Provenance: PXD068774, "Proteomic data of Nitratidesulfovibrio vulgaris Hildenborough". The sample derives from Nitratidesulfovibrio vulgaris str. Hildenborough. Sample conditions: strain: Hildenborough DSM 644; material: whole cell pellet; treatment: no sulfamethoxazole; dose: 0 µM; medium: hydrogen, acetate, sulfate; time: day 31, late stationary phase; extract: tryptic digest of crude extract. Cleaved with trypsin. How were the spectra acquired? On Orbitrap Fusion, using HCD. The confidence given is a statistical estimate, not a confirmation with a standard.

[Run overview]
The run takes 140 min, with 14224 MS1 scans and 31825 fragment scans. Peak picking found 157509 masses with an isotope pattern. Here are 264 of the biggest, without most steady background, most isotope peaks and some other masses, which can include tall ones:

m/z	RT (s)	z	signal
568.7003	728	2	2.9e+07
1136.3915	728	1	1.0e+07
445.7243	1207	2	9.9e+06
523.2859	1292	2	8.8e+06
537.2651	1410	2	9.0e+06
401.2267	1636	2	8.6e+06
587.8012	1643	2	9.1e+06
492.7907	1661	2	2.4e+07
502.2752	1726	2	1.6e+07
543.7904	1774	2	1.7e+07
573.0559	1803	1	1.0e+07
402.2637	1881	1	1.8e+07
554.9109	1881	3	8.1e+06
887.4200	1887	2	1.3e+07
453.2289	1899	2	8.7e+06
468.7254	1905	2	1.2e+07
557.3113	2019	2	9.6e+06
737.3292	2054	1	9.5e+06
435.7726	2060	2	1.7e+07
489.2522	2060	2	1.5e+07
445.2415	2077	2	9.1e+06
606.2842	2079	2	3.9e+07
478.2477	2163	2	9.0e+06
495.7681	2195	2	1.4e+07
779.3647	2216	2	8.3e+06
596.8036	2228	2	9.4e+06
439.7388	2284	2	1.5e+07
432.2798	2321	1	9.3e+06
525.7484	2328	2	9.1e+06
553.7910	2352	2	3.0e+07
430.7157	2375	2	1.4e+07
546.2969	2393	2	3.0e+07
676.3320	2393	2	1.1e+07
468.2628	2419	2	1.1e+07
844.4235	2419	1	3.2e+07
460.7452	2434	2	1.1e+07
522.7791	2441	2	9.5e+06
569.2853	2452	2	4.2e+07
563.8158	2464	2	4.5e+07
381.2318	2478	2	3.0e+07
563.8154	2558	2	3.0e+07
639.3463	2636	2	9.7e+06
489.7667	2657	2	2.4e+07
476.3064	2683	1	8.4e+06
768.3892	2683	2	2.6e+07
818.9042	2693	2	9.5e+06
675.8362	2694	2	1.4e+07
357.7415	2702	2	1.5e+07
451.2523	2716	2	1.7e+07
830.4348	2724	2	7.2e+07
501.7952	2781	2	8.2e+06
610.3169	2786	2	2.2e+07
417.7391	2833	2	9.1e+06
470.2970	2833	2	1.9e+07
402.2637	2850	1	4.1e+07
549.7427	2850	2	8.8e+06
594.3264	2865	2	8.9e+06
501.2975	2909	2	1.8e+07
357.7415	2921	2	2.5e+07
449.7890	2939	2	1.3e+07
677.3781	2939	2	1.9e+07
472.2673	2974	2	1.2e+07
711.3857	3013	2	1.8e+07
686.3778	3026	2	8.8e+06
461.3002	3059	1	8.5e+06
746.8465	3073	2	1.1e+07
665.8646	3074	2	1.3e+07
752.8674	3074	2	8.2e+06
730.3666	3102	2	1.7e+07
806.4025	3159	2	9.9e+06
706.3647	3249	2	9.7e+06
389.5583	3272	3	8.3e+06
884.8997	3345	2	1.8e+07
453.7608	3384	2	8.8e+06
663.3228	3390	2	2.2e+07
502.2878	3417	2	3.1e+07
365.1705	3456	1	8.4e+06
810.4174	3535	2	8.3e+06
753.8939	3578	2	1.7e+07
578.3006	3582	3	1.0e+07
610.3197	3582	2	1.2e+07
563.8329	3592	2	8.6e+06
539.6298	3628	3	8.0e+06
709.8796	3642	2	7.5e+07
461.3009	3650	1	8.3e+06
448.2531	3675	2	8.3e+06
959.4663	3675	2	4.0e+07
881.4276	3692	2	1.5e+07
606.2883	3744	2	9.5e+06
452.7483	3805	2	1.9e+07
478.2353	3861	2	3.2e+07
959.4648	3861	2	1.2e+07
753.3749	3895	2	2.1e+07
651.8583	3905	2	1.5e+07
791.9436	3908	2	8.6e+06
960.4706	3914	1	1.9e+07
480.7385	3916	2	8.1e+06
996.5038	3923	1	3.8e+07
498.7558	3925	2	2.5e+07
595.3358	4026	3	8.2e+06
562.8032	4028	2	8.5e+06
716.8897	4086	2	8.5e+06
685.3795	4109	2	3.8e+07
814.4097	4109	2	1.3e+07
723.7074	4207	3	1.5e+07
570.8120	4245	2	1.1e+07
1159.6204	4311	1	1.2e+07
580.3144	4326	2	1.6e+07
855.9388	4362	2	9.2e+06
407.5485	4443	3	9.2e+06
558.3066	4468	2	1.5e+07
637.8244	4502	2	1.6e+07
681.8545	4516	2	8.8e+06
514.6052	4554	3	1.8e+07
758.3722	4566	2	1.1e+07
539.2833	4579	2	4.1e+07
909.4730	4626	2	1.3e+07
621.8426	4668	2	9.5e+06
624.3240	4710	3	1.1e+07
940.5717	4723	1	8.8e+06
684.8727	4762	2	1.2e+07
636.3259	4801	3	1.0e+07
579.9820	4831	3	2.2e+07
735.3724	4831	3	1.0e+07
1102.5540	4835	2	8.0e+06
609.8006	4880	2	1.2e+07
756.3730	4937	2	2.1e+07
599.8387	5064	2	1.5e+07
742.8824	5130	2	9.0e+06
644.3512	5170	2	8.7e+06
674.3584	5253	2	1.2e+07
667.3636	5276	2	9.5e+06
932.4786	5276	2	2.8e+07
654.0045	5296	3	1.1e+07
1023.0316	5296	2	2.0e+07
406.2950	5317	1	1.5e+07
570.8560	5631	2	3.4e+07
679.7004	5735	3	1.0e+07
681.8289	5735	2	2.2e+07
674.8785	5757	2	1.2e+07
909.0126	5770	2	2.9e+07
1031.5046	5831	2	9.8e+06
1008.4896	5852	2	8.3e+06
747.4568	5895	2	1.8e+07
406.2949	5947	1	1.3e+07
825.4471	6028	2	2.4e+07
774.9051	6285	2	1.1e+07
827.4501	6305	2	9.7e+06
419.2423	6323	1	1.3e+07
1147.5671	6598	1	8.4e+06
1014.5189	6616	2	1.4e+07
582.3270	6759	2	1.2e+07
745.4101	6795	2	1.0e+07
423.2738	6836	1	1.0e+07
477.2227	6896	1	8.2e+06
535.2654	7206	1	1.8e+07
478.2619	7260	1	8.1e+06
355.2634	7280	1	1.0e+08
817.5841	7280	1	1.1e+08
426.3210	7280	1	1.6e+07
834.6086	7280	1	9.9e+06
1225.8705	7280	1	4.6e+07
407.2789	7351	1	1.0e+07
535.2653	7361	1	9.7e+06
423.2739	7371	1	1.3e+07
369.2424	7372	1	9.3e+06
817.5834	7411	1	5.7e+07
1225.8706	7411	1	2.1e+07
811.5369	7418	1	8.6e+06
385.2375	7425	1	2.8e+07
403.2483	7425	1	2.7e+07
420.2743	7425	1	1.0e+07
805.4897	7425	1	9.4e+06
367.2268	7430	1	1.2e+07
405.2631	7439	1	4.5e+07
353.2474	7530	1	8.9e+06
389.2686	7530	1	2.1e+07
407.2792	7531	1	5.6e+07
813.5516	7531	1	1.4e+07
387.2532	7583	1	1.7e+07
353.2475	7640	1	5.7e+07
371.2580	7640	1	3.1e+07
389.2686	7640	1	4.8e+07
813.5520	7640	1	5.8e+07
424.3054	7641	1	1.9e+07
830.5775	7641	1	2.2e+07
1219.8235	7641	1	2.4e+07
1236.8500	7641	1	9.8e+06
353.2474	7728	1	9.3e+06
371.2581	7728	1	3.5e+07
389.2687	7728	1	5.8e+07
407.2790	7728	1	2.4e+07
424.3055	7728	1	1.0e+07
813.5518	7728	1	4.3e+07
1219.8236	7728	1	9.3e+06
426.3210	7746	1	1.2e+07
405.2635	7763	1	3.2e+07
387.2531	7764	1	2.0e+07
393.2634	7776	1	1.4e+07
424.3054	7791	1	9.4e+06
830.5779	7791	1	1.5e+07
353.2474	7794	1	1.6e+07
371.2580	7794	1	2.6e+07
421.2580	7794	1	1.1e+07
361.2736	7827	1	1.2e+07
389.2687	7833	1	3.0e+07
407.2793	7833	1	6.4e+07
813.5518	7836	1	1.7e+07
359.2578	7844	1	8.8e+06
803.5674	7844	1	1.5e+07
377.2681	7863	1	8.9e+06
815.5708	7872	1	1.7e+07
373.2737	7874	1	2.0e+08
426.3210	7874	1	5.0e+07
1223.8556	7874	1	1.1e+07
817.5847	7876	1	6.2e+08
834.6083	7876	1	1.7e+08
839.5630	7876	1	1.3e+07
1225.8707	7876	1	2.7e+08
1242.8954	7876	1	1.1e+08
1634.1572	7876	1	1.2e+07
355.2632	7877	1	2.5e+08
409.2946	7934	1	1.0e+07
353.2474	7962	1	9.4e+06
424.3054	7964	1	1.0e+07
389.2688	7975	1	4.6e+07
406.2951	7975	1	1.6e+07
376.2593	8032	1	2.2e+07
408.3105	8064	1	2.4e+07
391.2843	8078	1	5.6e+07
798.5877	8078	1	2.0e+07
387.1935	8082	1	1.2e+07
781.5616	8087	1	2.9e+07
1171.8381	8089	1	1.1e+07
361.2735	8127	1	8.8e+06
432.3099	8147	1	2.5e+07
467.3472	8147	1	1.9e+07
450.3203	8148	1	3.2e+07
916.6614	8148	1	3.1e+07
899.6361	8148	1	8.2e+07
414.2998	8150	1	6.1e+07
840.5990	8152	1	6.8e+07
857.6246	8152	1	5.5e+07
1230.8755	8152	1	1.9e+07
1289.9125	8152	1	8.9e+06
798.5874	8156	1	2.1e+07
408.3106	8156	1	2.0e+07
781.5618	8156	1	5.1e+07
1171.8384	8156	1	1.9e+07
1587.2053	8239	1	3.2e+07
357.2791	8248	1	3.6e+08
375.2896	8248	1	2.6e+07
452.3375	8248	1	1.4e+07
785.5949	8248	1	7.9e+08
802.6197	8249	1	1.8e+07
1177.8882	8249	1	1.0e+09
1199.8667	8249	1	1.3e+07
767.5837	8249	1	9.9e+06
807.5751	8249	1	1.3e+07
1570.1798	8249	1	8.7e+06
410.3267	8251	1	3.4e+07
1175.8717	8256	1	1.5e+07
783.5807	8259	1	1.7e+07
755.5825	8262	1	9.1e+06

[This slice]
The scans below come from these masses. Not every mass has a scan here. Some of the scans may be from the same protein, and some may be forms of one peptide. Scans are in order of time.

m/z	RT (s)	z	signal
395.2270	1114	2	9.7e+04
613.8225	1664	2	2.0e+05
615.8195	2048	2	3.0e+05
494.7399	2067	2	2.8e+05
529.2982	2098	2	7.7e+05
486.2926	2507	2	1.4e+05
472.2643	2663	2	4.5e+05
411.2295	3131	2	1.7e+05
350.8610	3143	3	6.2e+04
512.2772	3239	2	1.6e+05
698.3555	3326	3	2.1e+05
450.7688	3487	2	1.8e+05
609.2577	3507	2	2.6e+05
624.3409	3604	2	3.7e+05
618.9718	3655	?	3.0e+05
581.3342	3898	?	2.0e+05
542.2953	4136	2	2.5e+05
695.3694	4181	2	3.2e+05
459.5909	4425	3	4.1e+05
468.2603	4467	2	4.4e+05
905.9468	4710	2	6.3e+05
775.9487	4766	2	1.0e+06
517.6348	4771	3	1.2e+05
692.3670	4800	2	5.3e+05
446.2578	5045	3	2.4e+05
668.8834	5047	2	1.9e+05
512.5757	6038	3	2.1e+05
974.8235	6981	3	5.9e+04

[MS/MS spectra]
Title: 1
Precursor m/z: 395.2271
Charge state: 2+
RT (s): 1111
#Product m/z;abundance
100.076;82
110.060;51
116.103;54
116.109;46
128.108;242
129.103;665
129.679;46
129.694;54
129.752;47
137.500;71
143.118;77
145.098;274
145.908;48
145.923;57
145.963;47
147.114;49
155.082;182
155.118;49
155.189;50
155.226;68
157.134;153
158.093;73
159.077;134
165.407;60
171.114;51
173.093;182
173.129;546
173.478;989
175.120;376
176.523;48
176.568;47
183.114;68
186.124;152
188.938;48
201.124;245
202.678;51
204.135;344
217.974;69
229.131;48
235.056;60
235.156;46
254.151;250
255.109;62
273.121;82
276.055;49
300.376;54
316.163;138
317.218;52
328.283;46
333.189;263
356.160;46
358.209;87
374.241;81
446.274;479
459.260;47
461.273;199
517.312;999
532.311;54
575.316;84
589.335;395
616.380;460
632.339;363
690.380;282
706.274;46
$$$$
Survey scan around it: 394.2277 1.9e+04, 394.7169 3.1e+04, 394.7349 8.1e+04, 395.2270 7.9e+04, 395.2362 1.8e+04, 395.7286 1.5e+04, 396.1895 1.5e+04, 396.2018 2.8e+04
Peaks accounted for: 147.114 y1 +K, 204.135 y2 +G, 317.218 y3 +I, 374.241 y4 +G, 461.273 y5 +S, 532.311 y6 +A, 589.335 y7 +G, 690.380 y8 +T, 201.124 b2 +VT, 129.103 y1-H2O, 186.124 y2-H2O, 183.114 b2-H2O, 173.129 a2, 273.121 internal GASG
Top candidate: VTGASGIGK [confident, 99%]
From: endopeptidase La (DVU_1472, Q72C12)

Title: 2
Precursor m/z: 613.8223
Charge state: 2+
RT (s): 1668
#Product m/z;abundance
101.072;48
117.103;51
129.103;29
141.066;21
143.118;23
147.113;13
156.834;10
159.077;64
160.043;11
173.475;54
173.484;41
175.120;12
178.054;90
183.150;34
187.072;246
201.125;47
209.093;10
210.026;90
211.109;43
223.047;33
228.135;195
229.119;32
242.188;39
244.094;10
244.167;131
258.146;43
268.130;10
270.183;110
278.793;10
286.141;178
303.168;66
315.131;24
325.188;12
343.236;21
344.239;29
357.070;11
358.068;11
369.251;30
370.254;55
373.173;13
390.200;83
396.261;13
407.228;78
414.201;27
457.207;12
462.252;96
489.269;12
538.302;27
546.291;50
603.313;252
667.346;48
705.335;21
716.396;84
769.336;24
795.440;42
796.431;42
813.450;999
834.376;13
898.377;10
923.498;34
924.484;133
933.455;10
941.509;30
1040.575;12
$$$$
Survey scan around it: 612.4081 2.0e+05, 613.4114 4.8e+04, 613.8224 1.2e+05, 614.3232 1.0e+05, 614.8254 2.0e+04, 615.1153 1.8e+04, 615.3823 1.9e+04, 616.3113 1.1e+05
Peaks accounted for: 147.113 y1 +K, 390.200 y3 +NE, 489.269 y4 +V, 546.291 y5 +G, 603.313 y6 +G, 716.396 y7 +I, 813.450 y8 +P, 407.228 y8++, 941.509 y9 +Q, 1040.575 y10 +V, 187.072 b2 +GE, 286.141 b3 +V, 414.201 b4 +Q, 129.103 y1-H2O, 373.173 y3-NH3, 795.440 y8-H2O, 796.431 y8-NH3, 923.498 y9-H2O, 924.484 y9-NH3, 462.252 y9-H2O++, 268.130 b3-H2O, 159.077 a2, 258.146 a3, 201.125 internal EV-CO, 211.109 internal EV-H2O, 228.135 internal VQ, 229.119 internal EV, 244.094 internal NE, 325.188 internal VQP, 538.302 internal PIGGVN, 101.072 imm. Q
Top candidate: GEVQPIGGVNEK [confident, 99%]
From: endopeptidase La (DVU_1472, Q72C12)

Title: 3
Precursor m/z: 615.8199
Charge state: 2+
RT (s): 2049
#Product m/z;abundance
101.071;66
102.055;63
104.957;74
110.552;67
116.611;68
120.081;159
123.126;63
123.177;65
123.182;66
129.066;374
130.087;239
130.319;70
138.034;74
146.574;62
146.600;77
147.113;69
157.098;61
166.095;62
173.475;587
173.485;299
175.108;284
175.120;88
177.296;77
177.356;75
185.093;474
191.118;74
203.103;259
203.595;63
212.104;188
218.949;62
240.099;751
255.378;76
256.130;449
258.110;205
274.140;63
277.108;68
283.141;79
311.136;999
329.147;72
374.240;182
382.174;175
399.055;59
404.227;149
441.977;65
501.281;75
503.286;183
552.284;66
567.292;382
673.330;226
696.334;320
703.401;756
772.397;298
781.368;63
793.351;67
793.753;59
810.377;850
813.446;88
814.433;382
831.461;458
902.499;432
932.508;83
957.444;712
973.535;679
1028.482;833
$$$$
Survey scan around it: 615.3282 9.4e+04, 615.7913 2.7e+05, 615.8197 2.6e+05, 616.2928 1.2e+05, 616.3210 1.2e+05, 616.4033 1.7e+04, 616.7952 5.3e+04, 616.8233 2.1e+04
Peaks accounted for: 147.113 y1 +K, 374.240 y3 +NL, 503.286 y4 +E, 703.401 y6 +SL, 831.461 y7 +Q, 902.499 y8 +A, 973.535 y9 +A, 258.110 b2 +EQ, 329.147 b3 +A, 130.087 y1-NH3, 813.446 y7-H2O, 814.433 y7-NH3, 240.099 b2-H2O, 311.136 b3-H2O, 382.174 b4-H2O, 102.055 a1, 101.071 imm. Q
Top candidate: EQAAQSLENLK [confident, 99%]
From: Endoribonuclease, L-PSP family (DVU_2203, Q729Z4)
Another precursor seems to contribute: TTAFNEYTGAR [z=2] - 175.120 y1, 203.103 b2, 274.140 b3, 404.227 y4, 567.292 y5, 696.334 y6, 810.377 y7, 957.444 y8, 1028.482 y9

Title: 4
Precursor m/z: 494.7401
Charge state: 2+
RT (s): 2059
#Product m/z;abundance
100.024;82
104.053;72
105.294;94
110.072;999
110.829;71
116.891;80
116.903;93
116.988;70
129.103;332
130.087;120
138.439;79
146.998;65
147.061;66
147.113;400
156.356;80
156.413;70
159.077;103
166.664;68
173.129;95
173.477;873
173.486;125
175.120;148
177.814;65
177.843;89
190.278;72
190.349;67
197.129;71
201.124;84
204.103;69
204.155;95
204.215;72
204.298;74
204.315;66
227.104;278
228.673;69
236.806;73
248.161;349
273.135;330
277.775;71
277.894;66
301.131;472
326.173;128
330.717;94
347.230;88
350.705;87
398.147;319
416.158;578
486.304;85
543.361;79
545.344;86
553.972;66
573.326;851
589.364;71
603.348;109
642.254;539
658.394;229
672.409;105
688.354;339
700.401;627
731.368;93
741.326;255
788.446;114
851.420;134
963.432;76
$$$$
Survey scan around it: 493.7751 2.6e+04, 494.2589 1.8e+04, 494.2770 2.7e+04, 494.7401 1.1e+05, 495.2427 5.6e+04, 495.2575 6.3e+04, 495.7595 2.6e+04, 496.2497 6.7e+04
Peaks accounted for: 147.113 y1 +K, 248.161 y2 +T, 347.230 y3 +V, 573.326 y5 +PE, 688.354 y6 +D, 851.420 y7 +Y, 301.131 b2 +HY, 416.158 b3 +D, 642.254 b5 +PE, 741.326 b6 +V, 129.103 y1-H2O, 130.087 y1-NH3, 398.147 b3-H2O, 273.135 a2, 173.129 internal VT-CO, 201.124 internal VT, 227.104 internal PE, 326.173 internal PEV, 110.072 imm. H
Top candidate: HYDPEVTK [confident, 99%]
From: endopeptidase La (DVU_1472, Q72C12)

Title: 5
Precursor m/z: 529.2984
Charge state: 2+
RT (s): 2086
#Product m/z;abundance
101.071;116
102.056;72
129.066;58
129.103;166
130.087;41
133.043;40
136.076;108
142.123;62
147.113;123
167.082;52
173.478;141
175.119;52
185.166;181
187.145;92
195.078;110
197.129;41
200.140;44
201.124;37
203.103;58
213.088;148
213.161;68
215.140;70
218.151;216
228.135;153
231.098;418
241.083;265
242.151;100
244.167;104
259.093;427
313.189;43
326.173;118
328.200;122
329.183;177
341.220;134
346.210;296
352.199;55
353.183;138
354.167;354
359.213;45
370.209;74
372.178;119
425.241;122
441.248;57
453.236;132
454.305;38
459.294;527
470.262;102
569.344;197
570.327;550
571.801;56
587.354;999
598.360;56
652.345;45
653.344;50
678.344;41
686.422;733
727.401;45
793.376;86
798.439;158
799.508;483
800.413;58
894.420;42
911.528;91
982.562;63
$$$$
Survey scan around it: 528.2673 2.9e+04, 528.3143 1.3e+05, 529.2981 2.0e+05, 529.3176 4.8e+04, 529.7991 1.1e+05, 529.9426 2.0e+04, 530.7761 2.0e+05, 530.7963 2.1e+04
Peaks accounted for: 147.113 y1 +K, 218.151 y2 +A, 346.210 y3 +Q, 459.294 y4 +L, 587.354 y5 +Q, 686.422 y6 +V, 799.508 y7 +L, 259.093 b2 +EE, 372.178 b3 +L, 129.103 y1-H2O, 130.087 y1-NH3, 200.140 y2-H2O, 201.124 y2-NH3, 328.200 y3-H2O, 329.183 y3-NH3, 570.327 y5-NH3, 911.528 y8-NH3, 241.083 b2-H2O, 354.167 b3-H2O, 453.236 b4-H2O, 102.056 a1, 231.098 a2, 185.166 internal LV-CO, 213.161 internal LV, 228.135 internal VQ, 242.151 internal QL, 313.189 internal LQA, 341.220 internal LVQ, 370.209 internal QLQ, 441.248 internal QLQA, 454.305 internal LVQL, 470.262 internal ELVQ, 101.071 imm. Q
Top candidate: EELVQLQAK [confident, 99%]
From: endopeptidase La (DVU_1472, Q72C12)

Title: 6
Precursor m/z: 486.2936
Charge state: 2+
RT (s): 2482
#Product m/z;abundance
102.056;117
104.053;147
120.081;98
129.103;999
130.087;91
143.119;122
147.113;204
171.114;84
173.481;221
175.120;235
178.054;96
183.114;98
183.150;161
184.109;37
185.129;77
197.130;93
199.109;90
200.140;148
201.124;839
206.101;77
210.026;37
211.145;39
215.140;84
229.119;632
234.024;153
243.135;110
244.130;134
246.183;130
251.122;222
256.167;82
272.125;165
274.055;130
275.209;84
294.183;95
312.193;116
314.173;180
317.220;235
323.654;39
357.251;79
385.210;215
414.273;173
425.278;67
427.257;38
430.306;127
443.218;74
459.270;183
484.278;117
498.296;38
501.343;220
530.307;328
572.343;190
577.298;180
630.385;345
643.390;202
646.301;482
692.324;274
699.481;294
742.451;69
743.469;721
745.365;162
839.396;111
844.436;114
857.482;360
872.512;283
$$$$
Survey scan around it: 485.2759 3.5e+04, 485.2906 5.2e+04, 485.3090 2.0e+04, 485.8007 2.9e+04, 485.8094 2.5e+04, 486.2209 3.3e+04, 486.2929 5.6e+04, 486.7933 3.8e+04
Peaks accounted for: 147.113 y1 +K, 246.183 y2 +V, 317.220 y3 +A, 430.306 y4 +I, 501.343 y5 +A, 630.385 y6 +E, 743.469 y7 +I, 872.512 y8 +E, 229.119 b2 +VE, 129.103 y1-H2O, 130.087 y1-NH3, 201.124 a2, 256.167 internal AIA, 314.173 internal IEA, 385.210 internal EAIA, 427.257 internal IEAI, 443.218 internal EIEA, 102.056 imm. E
Top candidate: VEIEAIAVK [confident, 99%]
From: Endoribonuclease, L-PSP family (DVU_2203, Q729Z4)
Another precursor seems to contribute: INGISAGPIK [z=2] - 357.251 y3, 414.273 y4, 572.343 y6, 742.451 y8

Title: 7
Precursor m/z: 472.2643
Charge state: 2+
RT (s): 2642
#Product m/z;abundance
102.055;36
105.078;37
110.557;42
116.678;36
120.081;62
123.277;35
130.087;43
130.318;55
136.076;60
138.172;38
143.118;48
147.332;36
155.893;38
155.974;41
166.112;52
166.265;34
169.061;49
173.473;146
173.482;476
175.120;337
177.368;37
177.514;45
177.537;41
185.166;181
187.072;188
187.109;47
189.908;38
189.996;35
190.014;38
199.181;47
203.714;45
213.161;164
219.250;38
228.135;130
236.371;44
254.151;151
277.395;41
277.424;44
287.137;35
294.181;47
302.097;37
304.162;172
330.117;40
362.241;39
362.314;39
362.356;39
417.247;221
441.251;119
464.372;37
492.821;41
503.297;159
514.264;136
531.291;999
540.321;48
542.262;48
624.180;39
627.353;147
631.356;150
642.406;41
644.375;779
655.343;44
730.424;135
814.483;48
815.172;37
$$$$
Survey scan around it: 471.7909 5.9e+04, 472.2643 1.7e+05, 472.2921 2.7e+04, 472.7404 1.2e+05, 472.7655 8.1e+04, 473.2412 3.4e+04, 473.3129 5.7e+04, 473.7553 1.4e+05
Peaks accounted for: 175.120 y1 +R, 304.162 y2 +E, 417.247 y3 +I, 531.291 y4 +N, 644.375 y5 +I, 814.483 y7 +GI, 187.072 b2 +EG, 287.137 y2-NH3, 514.264 y4-NH3, 627.353 y5-NH3, 169.061 b2-H2O, 102.055 a1, 228.135 internal IN
Top candidate: EGIINIER [confident, 99%]
From: endopeptidase La (DVU_1472, Q72C12)

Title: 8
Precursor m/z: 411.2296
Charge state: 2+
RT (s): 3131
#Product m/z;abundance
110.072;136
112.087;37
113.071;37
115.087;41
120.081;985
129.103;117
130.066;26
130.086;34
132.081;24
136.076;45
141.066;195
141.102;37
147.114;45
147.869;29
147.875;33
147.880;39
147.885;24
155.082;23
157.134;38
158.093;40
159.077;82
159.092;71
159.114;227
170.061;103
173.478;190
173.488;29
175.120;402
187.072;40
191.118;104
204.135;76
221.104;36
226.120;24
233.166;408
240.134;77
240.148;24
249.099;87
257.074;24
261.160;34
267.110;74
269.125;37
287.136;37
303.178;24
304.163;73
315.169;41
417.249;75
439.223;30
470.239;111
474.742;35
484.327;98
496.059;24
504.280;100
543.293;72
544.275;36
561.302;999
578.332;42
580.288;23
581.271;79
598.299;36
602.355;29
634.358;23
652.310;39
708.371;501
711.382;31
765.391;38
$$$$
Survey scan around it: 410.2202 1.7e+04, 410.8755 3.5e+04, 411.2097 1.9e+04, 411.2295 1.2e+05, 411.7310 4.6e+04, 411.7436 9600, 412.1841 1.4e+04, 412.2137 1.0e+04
Peaks accounted for: 175.120 y1 +R, 304.163 y2 +E, 417.249 y3 +I, 504.280 y4 +S, 561.302 y5 +G, 708.371 y6 +F, 261.160 b2 +LF, 158.093 y1-NH3, 287.136 y2-NH3, 543.293 y5-H2O, 544.275 y5-NH3, 233.166 a2, 112.087 imm. R-NH3, 120.081 imm. F
Top candidate: LFGSIER [confident, 98%]
From: endopeptidase La (DVU_1472, Q72C12)

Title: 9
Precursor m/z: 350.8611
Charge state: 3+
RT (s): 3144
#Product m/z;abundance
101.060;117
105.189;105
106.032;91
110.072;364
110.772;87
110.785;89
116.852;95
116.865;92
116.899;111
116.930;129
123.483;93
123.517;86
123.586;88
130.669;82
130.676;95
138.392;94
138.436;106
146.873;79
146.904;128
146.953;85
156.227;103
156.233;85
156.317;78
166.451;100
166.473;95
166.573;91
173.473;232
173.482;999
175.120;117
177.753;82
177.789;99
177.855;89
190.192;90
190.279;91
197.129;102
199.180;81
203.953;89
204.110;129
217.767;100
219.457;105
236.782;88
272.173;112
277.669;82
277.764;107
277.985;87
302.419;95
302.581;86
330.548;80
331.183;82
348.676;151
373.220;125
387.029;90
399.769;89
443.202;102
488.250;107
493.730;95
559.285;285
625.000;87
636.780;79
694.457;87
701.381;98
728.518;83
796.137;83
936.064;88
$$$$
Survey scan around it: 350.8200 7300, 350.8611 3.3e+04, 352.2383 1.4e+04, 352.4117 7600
Peaks accounted for: 175.120 y1 +R, 272.173 y2 +P, 373.220 y3 +T, 488.250 y4 +D, 559.285 y5 +A, 348.676 y6++ +H, 199.180 a2, 110.072 imm. H
Top candidate: LIGAHADTPR [confident, 99%]
From: M18 family aminopeptidase (DVU_2884, Q727H1)

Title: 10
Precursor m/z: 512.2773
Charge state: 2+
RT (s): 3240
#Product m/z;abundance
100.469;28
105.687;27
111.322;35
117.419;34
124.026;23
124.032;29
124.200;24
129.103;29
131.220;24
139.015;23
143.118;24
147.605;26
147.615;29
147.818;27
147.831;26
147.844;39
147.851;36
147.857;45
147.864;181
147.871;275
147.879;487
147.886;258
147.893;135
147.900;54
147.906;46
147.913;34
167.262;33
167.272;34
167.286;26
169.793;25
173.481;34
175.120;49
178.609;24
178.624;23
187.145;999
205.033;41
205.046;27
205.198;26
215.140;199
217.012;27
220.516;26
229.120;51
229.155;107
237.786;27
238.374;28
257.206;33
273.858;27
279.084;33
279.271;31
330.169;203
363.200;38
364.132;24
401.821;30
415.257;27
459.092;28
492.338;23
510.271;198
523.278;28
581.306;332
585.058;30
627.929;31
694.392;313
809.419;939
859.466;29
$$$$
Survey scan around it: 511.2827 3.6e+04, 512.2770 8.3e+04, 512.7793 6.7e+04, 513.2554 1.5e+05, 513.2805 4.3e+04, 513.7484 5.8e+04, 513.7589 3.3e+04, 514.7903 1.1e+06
Peaks accounted for: 175.120 y1 +R, 363.200 y3 +ST, 510.271 y4 +F, 581.306 y5 +A, 694.392 y6 +L, 809.419 y7 +D, 215.140 b2 +TL, 330.169 b3 +D, 187.145 a2, 229.120 internal LD
Top candidate: TLDLAFSTR [confident, 99%]
From: M18 family aminopeptidase (DVU_2884, Q727H1)

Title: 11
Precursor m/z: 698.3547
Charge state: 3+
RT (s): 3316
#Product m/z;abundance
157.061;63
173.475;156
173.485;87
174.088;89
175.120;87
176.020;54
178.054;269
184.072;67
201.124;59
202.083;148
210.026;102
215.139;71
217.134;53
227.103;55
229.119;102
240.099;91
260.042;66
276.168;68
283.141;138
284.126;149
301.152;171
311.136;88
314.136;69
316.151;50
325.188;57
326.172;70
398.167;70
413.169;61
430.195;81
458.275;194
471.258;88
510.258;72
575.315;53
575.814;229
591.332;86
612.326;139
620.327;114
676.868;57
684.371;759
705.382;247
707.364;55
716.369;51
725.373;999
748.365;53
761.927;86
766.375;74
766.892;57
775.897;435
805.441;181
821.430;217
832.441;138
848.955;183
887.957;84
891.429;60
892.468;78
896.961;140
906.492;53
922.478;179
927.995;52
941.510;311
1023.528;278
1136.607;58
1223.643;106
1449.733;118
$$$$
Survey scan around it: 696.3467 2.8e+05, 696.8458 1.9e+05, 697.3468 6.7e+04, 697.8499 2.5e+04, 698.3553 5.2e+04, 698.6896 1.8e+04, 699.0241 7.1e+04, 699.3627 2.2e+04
Peaks accounted for: 175.120 y1 +R, 458.275 y4 +PVS, 684.371 y6 +PE, 821.430 y7 +H, 922.478 y8 +T, 1023.528 y9 +T, 1136.607 y10 +I, 1223.643 y11 +S, 612.326 y11++, 1449.733 y13 +PE, 725.373 y13++, 775.897 y14++ +T, 832.441 y15++ +L, 896.961 y16++ +E, 202.083 b2 +NS, 301.152 b3 +V, 430.195 b4 +E, 716.369 y13-H2O++, 766.892 y14-H2O++, 887.957 y16-H2O++, 184.072 b2-H2O, 283.141 b3-H2O, 284.126 b3-NH3, 413.169 b4-NH3, 174.088 a2, 201.124 internal SI, 215.139 internal LT, 227.103 internal PE, 229.119 internal VE, 314.136 internal PES, 316.151 internal SVE, 326.172 internal EPV, 510.258 internal PEPVS
Top candidate: NSVELTPESITTHPEPVSR [confident, 99%]
From: Ribosomal RNA small subunit methyltransferase E (DVU_1685, Q72BF1)

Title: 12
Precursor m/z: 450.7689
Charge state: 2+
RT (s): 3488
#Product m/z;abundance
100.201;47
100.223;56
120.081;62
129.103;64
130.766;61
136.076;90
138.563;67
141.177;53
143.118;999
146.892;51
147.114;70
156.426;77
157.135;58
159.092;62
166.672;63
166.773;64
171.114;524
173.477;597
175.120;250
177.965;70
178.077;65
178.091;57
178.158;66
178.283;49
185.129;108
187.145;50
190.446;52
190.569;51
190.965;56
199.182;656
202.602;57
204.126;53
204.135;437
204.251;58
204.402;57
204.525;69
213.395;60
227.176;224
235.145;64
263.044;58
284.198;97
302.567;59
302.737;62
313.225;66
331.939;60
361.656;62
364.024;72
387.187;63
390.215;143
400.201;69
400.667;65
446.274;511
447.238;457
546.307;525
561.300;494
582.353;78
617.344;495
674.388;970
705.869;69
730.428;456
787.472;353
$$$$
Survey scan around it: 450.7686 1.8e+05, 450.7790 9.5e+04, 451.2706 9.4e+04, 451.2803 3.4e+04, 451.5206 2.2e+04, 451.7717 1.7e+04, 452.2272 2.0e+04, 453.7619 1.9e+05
Peaks accounted for: 147.114 y1 +K, 204.135 y2 +G, 390.215 y3 +W, 447.238 y4 +G, 546.307 y5 +V, 617.344 y6 +A, 730.428 y7 +L, 171.114 b2 +AV, 284.198 b3 +L, 129.103 y1-H2O, 143.118 a2, 400.201 internal VGWG, 159.092 imm. W
Top candidate: AVLAVGWGK [confident, 99%]
From: Ribosomal RNA small subunit methyltransferase E (DVU_1685, Q72BF1)
Another precursor seems to contribute: ILLDSAIR [z=2] - 175.120 y1, 227.176 b2, 446.274 y4, 561.300 y5, 674.388 y6, 787.472 y7

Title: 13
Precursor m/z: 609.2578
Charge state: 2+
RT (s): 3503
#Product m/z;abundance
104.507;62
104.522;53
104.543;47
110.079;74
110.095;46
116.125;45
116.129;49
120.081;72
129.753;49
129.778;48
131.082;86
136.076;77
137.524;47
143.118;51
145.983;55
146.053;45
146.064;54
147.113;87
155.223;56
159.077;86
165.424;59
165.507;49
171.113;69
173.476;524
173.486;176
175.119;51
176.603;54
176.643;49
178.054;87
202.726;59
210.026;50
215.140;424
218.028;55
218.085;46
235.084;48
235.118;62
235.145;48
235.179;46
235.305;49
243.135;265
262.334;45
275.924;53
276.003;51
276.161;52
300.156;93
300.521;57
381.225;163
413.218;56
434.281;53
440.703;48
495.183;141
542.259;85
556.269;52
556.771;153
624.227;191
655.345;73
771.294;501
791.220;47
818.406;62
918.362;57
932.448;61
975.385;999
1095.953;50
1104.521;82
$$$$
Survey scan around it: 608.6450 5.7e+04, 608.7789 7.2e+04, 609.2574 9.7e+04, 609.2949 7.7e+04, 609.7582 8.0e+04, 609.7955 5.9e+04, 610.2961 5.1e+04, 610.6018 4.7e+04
Peaks accounted for: 175.119 y1 +R, 495.183 y3 +C[+57.0215]C[+57.0215], 624.227 y4 +E, 771.294 y5 +F, 918.362 y6 +F, 975.385 y7 +G, 243.135 b2 +IE, 300.156 b3 +G, 215.140 a2, 120.081 imm. F
Top candidate: IEGFFEC[+57.0215]C[+57.0215]R [confident, 99%]
From: endopeptidase La (DVU_1472, Q72C12)

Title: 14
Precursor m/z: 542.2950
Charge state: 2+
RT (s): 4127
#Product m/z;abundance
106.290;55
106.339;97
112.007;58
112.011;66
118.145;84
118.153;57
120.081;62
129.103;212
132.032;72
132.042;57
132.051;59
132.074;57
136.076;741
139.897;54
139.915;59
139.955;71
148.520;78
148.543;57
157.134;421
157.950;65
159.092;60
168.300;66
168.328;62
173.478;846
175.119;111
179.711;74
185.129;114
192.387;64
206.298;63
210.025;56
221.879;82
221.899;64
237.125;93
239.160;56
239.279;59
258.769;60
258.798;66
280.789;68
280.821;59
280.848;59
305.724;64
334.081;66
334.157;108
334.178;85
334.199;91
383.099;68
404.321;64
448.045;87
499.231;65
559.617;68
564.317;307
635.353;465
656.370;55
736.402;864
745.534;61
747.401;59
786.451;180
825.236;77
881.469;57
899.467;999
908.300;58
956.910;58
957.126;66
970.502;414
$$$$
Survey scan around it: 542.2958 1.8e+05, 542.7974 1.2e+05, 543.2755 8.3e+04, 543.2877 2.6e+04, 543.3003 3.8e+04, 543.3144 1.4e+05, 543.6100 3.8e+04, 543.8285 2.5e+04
Peaks accounted for: 175.119 y1 +R, 564.317 y4 +FLE, 635.353 y5 +A, 736.402 y6 +T, 899.467 y7 +Y, 970.502 y8 +A, 185.129 b2 +LA, 157.134 a2, 120.081 imm. F, 136.076 imm. Y
Top candidate: LAYTAFLER [confident, 99%]
From: M18 family aminopeptidase (DVU_2884, Q727H1)

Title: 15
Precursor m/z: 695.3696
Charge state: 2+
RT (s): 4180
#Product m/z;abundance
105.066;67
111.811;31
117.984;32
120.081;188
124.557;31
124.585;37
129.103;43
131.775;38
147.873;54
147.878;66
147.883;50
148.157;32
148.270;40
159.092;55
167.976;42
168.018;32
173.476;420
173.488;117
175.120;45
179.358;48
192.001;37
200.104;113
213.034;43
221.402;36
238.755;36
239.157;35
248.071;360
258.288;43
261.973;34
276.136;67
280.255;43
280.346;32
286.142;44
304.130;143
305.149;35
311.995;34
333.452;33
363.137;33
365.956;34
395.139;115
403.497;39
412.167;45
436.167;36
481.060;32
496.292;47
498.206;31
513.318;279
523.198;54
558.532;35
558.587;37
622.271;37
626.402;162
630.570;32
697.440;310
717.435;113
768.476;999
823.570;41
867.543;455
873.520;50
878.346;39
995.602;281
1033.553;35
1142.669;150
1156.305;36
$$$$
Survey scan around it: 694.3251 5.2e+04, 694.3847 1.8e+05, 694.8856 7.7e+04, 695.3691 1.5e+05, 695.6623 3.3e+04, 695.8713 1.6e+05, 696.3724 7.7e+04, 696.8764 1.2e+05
Peaks accounted for: 175.120 y1 +R, 513.318 y5, 626.402 y6 +L, 697.440 y7 +A, 768.476 y8 +A, 867.543 y9 +V, 995.602 y10 +Q, 1142.669 y11 +F, 248.071 b2 +SC[+57.0215], 395.139 b3 +F, 523.198 b4 +Q, 622.271 b5 +V, 496.292 y5-NH3, 276.136 internal FQ, 436.167 internal C[+57.0215]FQ, 120.081 imm. F
Top candidate: SC[+57.0215]FQVAALPLGAR [confident, 99%]
From: Endoribonuclease, L-PSP family (DVU_2203, Q729Z4)

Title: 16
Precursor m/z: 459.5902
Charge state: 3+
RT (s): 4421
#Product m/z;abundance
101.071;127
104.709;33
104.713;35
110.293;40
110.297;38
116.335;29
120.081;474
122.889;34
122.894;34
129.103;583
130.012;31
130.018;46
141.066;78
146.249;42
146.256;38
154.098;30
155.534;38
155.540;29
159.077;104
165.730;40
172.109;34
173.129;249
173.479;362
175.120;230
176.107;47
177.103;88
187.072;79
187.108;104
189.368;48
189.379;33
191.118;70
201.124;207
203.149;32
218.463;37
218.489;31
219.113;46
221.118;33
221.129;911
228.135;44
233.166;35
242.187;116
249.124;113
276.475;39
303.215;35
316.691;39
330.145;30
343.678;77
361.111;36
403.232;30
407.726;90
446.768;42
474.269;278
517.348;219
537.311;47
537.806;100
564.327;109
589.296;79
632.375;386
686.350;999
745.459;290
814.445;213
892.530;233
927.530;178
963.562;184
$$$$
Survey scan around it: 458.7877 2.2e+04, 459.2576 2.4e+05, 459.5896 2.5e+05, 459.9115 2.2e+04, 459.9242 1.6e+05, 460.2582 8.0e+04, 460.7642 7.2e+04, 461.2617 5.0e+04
Peaks accounted for: 175.120 y1 +R, 303.215 y2 +K, 517.348 y4 +TI, 632.375 y5 +D, 316.691 y5++, 745.459 y6 +L, 892.530 y7 +F, 446.768 y7++, 963.562 y8 +A, 187.072 b2 +AD, 537.311 y9-H2O++, 537.806 y9-NH3++, 159.077 a2, 101.071 imm. Q, 120.081 imm. F
Top candidate: ADVQAFLDTIKR [confident, 99%]
From: endopeptidase La (DVU_1472, Q72C12)
Another precursor seems to contribute: TFSIIKPDAVER [z=3] - 249.124 b2, 403.232 y3, 474.269 y4, 589.296 y5, 686.350 y6, 814.445 y7, 927.530 y8

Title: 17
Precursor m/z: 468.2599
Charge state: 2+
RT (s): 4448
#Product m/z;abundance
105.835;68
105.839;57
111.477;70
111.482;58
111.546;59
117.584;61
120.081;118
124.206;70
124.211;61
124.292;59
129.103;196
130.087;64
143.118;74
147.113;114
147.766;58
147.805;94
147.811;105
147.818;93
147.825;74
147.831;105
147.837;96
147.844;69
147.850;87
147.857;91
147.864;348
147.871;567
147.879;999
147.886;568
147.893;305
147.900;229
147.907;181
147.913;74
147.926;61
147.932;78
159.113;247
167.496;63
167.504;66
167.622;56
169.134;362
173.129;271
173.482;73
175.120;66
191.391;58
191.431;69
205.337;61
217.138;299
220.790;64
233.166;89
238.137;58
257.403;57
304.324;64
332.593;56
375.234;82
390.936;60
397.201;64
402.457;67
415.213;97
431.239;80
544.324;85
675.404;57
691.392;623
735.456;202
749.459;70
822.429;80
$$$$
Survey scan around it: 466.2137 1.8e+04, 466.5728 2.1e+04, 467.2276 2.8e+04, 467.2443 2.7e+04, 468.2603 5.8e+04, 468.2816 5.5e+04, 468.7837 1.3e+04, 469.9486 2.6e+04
Peaks accounted for: 175.120 y1 +R, 431.239 y4 +NAA, 544.324 y5 +L, 691.392 y6 +F, 822.429 y7 +M, 217.138 a2, 120.081 imm. F
Top candidate: LMFLNAAR [fairly confident, 90%]
From: endopeptidase La (DVU_1472, Q72C12)

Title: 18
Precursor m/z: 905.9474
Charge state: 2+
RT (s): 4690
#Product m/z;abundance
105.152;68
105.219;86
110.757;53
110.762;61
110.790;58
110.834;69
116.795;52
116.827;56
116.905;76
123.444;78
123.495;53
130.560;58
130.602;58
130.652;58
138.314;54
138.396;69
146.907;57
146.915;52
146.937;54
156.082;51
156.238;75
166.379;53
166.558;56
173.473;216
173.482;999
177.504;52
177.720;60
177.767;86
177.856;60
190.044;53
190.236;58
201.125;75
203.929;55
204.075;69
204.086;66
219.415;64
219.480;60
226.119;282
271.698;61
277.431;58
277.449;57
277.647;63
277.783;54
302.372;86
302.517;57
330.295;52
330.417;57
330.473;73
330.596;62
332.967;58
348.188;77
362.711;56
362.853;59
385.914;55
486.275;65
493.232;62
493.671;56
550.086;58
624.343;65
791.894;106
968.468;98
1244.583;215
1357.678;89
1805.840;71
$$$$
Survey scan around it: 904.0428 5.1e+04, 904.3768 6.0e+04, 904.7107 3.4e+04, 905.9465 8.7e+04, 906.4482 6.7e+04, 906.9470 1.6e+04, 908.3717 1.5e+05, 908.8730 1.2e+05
Peaks accounted for: 348.188 y3 +NSK, 624.343 y5 +YI, 968.468 y8 +SQE, 1244.583 y10 +FE, 1357.678 y11 +L, 791.894 y13++ +PQ, 201.125 a2
Top candidate: DIPQLFESQEYINSK [fairly confident, 90%]
From: endopeptidase La (DVU_1472, Q72C12)

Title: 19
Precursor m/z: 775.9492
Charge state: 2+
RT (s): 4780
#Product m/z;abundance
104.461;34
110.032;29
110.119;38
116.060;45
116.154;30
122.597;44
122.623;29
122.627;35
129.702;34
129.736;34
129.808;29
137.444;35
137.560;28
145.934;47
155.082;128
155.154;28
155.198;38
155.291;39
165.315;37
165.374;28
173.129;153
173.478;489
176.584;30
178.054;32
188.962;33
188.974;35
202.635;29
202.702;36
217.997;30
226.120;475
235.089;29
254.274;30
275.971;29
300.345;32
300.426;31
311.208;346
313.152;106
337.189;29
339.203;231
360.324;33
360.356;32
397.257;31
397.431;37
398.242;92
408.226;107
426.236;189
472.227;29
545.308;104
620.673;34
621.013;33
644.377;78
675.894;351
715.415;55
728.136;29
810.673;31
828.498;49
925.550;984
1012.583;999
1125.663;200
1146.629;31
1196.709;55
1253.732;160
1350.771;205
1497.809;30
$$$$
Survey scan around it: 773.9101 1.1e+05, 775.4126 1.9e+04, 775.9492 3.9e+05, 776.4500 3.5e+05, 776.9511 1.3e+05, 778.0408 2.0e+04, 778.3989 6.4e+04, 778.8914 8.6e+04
Peaks accounted for: 545.308 y4, 644.377 y5 +V, 715.415 y6 +A, 828.498 y7 +L, 925.550 y8 +P, 1012.583 y9 +S, 1125.663 y10 +I, 1196.709 y11 +A, 1253.732 y12 +G, 1350.771 y13 +P, 675.894 y13++, 426.236 b5, 337.189 b4-H2O, 408.226 b5-H2O, 173.129 a2, 398.242 a5, 155.082 internal PG, 226.120 internal PGA, 339.203 internal IPGA
Top candidate: SIPGAISPLAVEQLR [confident, 99%]
From: endopeptidase La (DVU_1472, Q72C12)

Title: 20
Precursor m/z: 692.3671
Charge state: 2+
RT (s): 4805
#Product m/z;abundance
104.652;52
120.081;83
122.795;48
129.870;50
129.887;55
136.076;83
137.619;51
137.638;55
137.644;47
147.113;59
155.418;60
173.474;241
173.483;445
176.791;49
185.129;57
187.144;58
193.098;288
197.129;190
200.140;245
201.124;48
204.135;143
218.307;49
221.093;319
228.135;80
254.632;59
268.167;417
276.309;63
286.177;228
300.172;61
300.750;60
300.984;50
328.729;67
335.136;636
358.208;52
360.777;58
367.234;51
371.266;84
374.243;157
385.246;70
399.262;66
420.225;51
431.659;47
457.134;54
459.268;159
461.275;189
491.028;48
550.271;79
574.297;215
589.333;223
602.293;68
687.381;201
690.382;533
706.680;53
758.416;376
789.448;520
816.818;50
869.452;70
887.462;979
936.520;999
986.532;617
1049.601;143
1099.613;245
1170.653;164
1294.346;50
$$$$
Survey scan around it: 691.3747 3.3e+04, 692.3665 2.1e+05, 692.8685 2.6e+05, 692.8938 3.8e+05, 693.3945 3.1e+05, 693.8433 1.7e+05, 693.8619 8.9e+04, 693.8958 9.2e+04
Against scan 1, this peptide measures about 594.28 Da heavier. The peaks in common include that scan's y1, y2, y4, y5, y7 and y8.
Peaks accounted for: 147.113 y1 +K, 204.135 y2 +G, 374.243 y4 +GI, 461.275 y5 +S, 589.333 y7 +GA, 690.382 y8 +T, 789.448 y9 +V, 936.520 y10 +F, 1049.601 y11 +I, 221.093 b2 +GY, 335.136 b3 +N, 193.098 a2, 228.135 internal GIG, 120.081 imm. F, 136.076 imm. Y
Top candidate: GYNIFVTGASGIGK [confident, 99%]
From: endopeptidase La (DVU_1472, Q72C12)
Another precursor seems to contribute: LTALVEALDANVR [z=2] - 286.177 b3, 399.262 b4, 459.268 y4, 574.297 y5, 687.381 y6, 758.416 y7, 887.462 y8, 986.532 y9, 1099.613 y10, 1170.653 y11

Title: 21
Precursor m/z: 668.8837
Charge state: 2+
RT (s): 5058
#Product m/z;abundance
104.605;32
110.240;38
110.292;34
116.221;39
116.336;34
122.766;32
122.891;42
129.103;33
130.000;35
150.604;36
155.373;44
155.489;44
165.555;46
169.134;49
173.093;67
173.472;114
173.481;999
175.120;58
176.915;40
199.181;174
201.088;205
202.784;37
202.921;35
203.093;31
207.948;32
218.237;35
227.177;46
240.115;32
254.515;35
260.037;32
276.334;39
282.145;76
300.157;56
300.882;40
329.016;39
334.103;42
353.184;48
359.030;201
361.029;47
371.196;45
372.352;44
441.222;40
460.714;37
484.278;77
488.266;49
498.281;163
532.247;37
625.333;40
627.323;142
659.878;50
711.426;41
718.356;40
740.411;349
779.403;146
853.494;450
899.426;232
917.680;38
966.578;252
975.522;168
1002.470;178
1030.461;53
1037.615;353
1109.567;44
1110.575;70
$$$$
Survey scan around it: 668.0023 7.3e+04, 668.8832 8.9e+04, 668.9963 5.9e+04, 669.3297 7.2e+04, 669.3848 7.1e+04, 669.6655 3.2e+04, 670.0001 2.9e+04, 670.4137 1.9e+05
Peaks accounted for: 175.120 y1 +R, 498.281 y4 +HSV, 627.323 y5 +E, 740.411 y6 +L, 853.494 y7 +L, 966.578 y8 +L, 1037.615 y9 +A, 201.088 b2 +EA, 300.157 b3 +V, 371.196 b4 +A, 484.278 b5 +L, 282.145 b3-H2O, 353.184 b4-H2O, 173.093 a2, 659.878 precursor-H2O++
Top candidate: EAVALLLEHSVR [confident, 99%]
From: endopeptidase La (DVU_1472, Q72C12)
Another precursor seems to contribute: ARLNEEEGMPVETTLMGK [z=3] - 779.403 y7, 899.426 b8, 975.522 y9, 1030.461 b9

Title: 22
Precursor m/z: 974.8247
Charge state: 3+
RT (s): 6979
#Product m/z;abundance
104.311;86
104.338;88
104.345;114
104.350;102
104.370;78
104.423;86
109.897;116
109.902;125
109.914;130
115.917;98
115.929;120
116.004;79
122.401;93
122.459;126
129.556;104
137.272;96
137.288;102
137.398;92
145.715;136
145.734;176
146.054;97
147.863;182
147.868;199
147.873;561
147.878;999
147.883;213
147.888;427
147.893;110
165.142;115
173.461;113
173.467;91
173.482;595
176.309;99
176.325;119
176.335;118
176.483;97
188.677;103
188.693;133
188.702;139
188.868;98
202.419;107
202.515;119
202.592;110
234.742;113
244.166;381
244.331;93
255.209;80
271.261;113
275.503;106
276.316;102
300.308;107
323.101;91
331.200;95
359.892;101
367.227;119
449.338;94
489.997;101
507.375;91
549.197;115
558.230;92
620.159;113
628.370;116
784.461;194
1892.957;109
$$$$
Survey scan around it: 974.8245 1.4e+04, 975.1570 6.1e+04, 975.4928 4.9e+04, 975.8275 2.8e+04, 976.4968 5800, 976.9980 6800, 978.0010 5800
Peaks accounted for: -
Top candidate: no reliable match

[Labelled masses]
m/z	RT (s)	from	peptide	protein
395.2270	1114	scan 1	VTGASGIGK	endopeptidase La (Q72C12)
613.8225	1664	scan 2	GEVQPIGGVNEK	endopeptidase La (Q72C12)
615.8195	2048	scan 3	EQAAQSLENLK	Endoribonuclease, L-PSP family (Q729Z4)
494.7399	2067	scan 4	HYDPEVTK	endopeptidase La (Q72C12)
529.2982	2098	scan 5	EELVQLQAK	endopeptidase La (Q72C12)
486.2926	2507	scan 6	VEIEAIAVK	Endoribonuclease, L-PSP family (Q729Z4)
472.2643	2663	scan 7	EGIINIER	endopeptidase La (Q72C12)
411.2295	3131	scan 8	LFGSIER	endopeptidase La (Q72C12)
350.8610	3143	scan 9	LIGAHADTPR	M18 family aminopeptidase (Q727H1)
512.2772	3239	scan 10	TLDLAFSTR	M18 family aminopeptidase (Q727H1)
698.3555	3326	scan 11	NSVELTPESITTHPEPVSR	Ribosomal RNA small subunit methyltransferase E (Q72BF1)
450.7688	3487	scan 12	AVLAVGWGK	Ribosomal RNA small subunit methyltransferase E (Q72BF1)
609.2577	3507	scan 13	IEGFFEC[+57.0215]C[+57.0215]R	endopeptidase La (Q72C12)
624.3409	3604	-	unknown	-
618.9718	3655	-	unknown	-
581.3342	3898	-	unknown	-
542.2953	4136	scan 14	LAYTAFLER	M18 family aminopeptidase (Q727H1)
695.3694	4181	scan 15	SC[+57.0215]FQVAALPLGAR	Endoribonuclease, L-PSP family (Q729Z4)
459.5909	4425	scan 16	ADVQAFLDTIKR	endopeptidase La (Q72C12)
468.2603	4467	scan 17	LMFLNAAR	endopeptidase La (Q72C12)
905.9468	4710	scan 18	DIPQLFESQEYINSK	endopeptidase La (Q72C12)
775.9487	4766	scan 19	SIPGAISPLAVEQLR	endopeptidase La (Q72C12)
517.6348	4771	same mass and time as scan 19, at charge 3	SIPGAISPLAVEQLR	endopeptidase La (Q72C12)
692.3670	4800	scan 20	GYNIFVTGASGIGK	endopeptidase La (Q72C12)
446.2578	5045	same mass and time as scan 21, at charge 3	EAVALLLEHSVR	endopeptidase La (Q72C12)
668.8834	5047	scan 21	EAVALLLEHSVR	endopeptidase La (Q72C12)
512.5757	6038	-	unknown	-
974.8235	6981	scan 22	unknown	-

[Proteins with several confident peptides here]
- Scans 1, 2, 4, 5, 7, 8, 13, 16, 17, 18, 19, 20 and 21: 13 peptides of endopeptidase La (DVU_1472, Q72C12). These scans cover residues 2-16, 58-71, 118-144, 212-220, 252-259, 345-351, 446-453, 494-505, 611-618 and 699-719 of its 815 residues.
- Scans 3, 6 and 15: 3 peptides of Endoribonuclease, L-PSP family (DVU_2203, Q729Z4). These scans cover residues 48-58 and 103-124 of its 124 residues.
- Scans 9, 10 and 14: 3 peptides of M18 family aminopeptidase (DVU_2884, Q727H1). These scans cover residues 2-10, 92-101 and 459-467 of its 467 residues.
- Scans 11 and 12: 2 peptides of Ribosomal RNA small subunit methyltransferase E (DVU_1685, Q72BF1). These scans cover residues 57-84 of its 249 residues.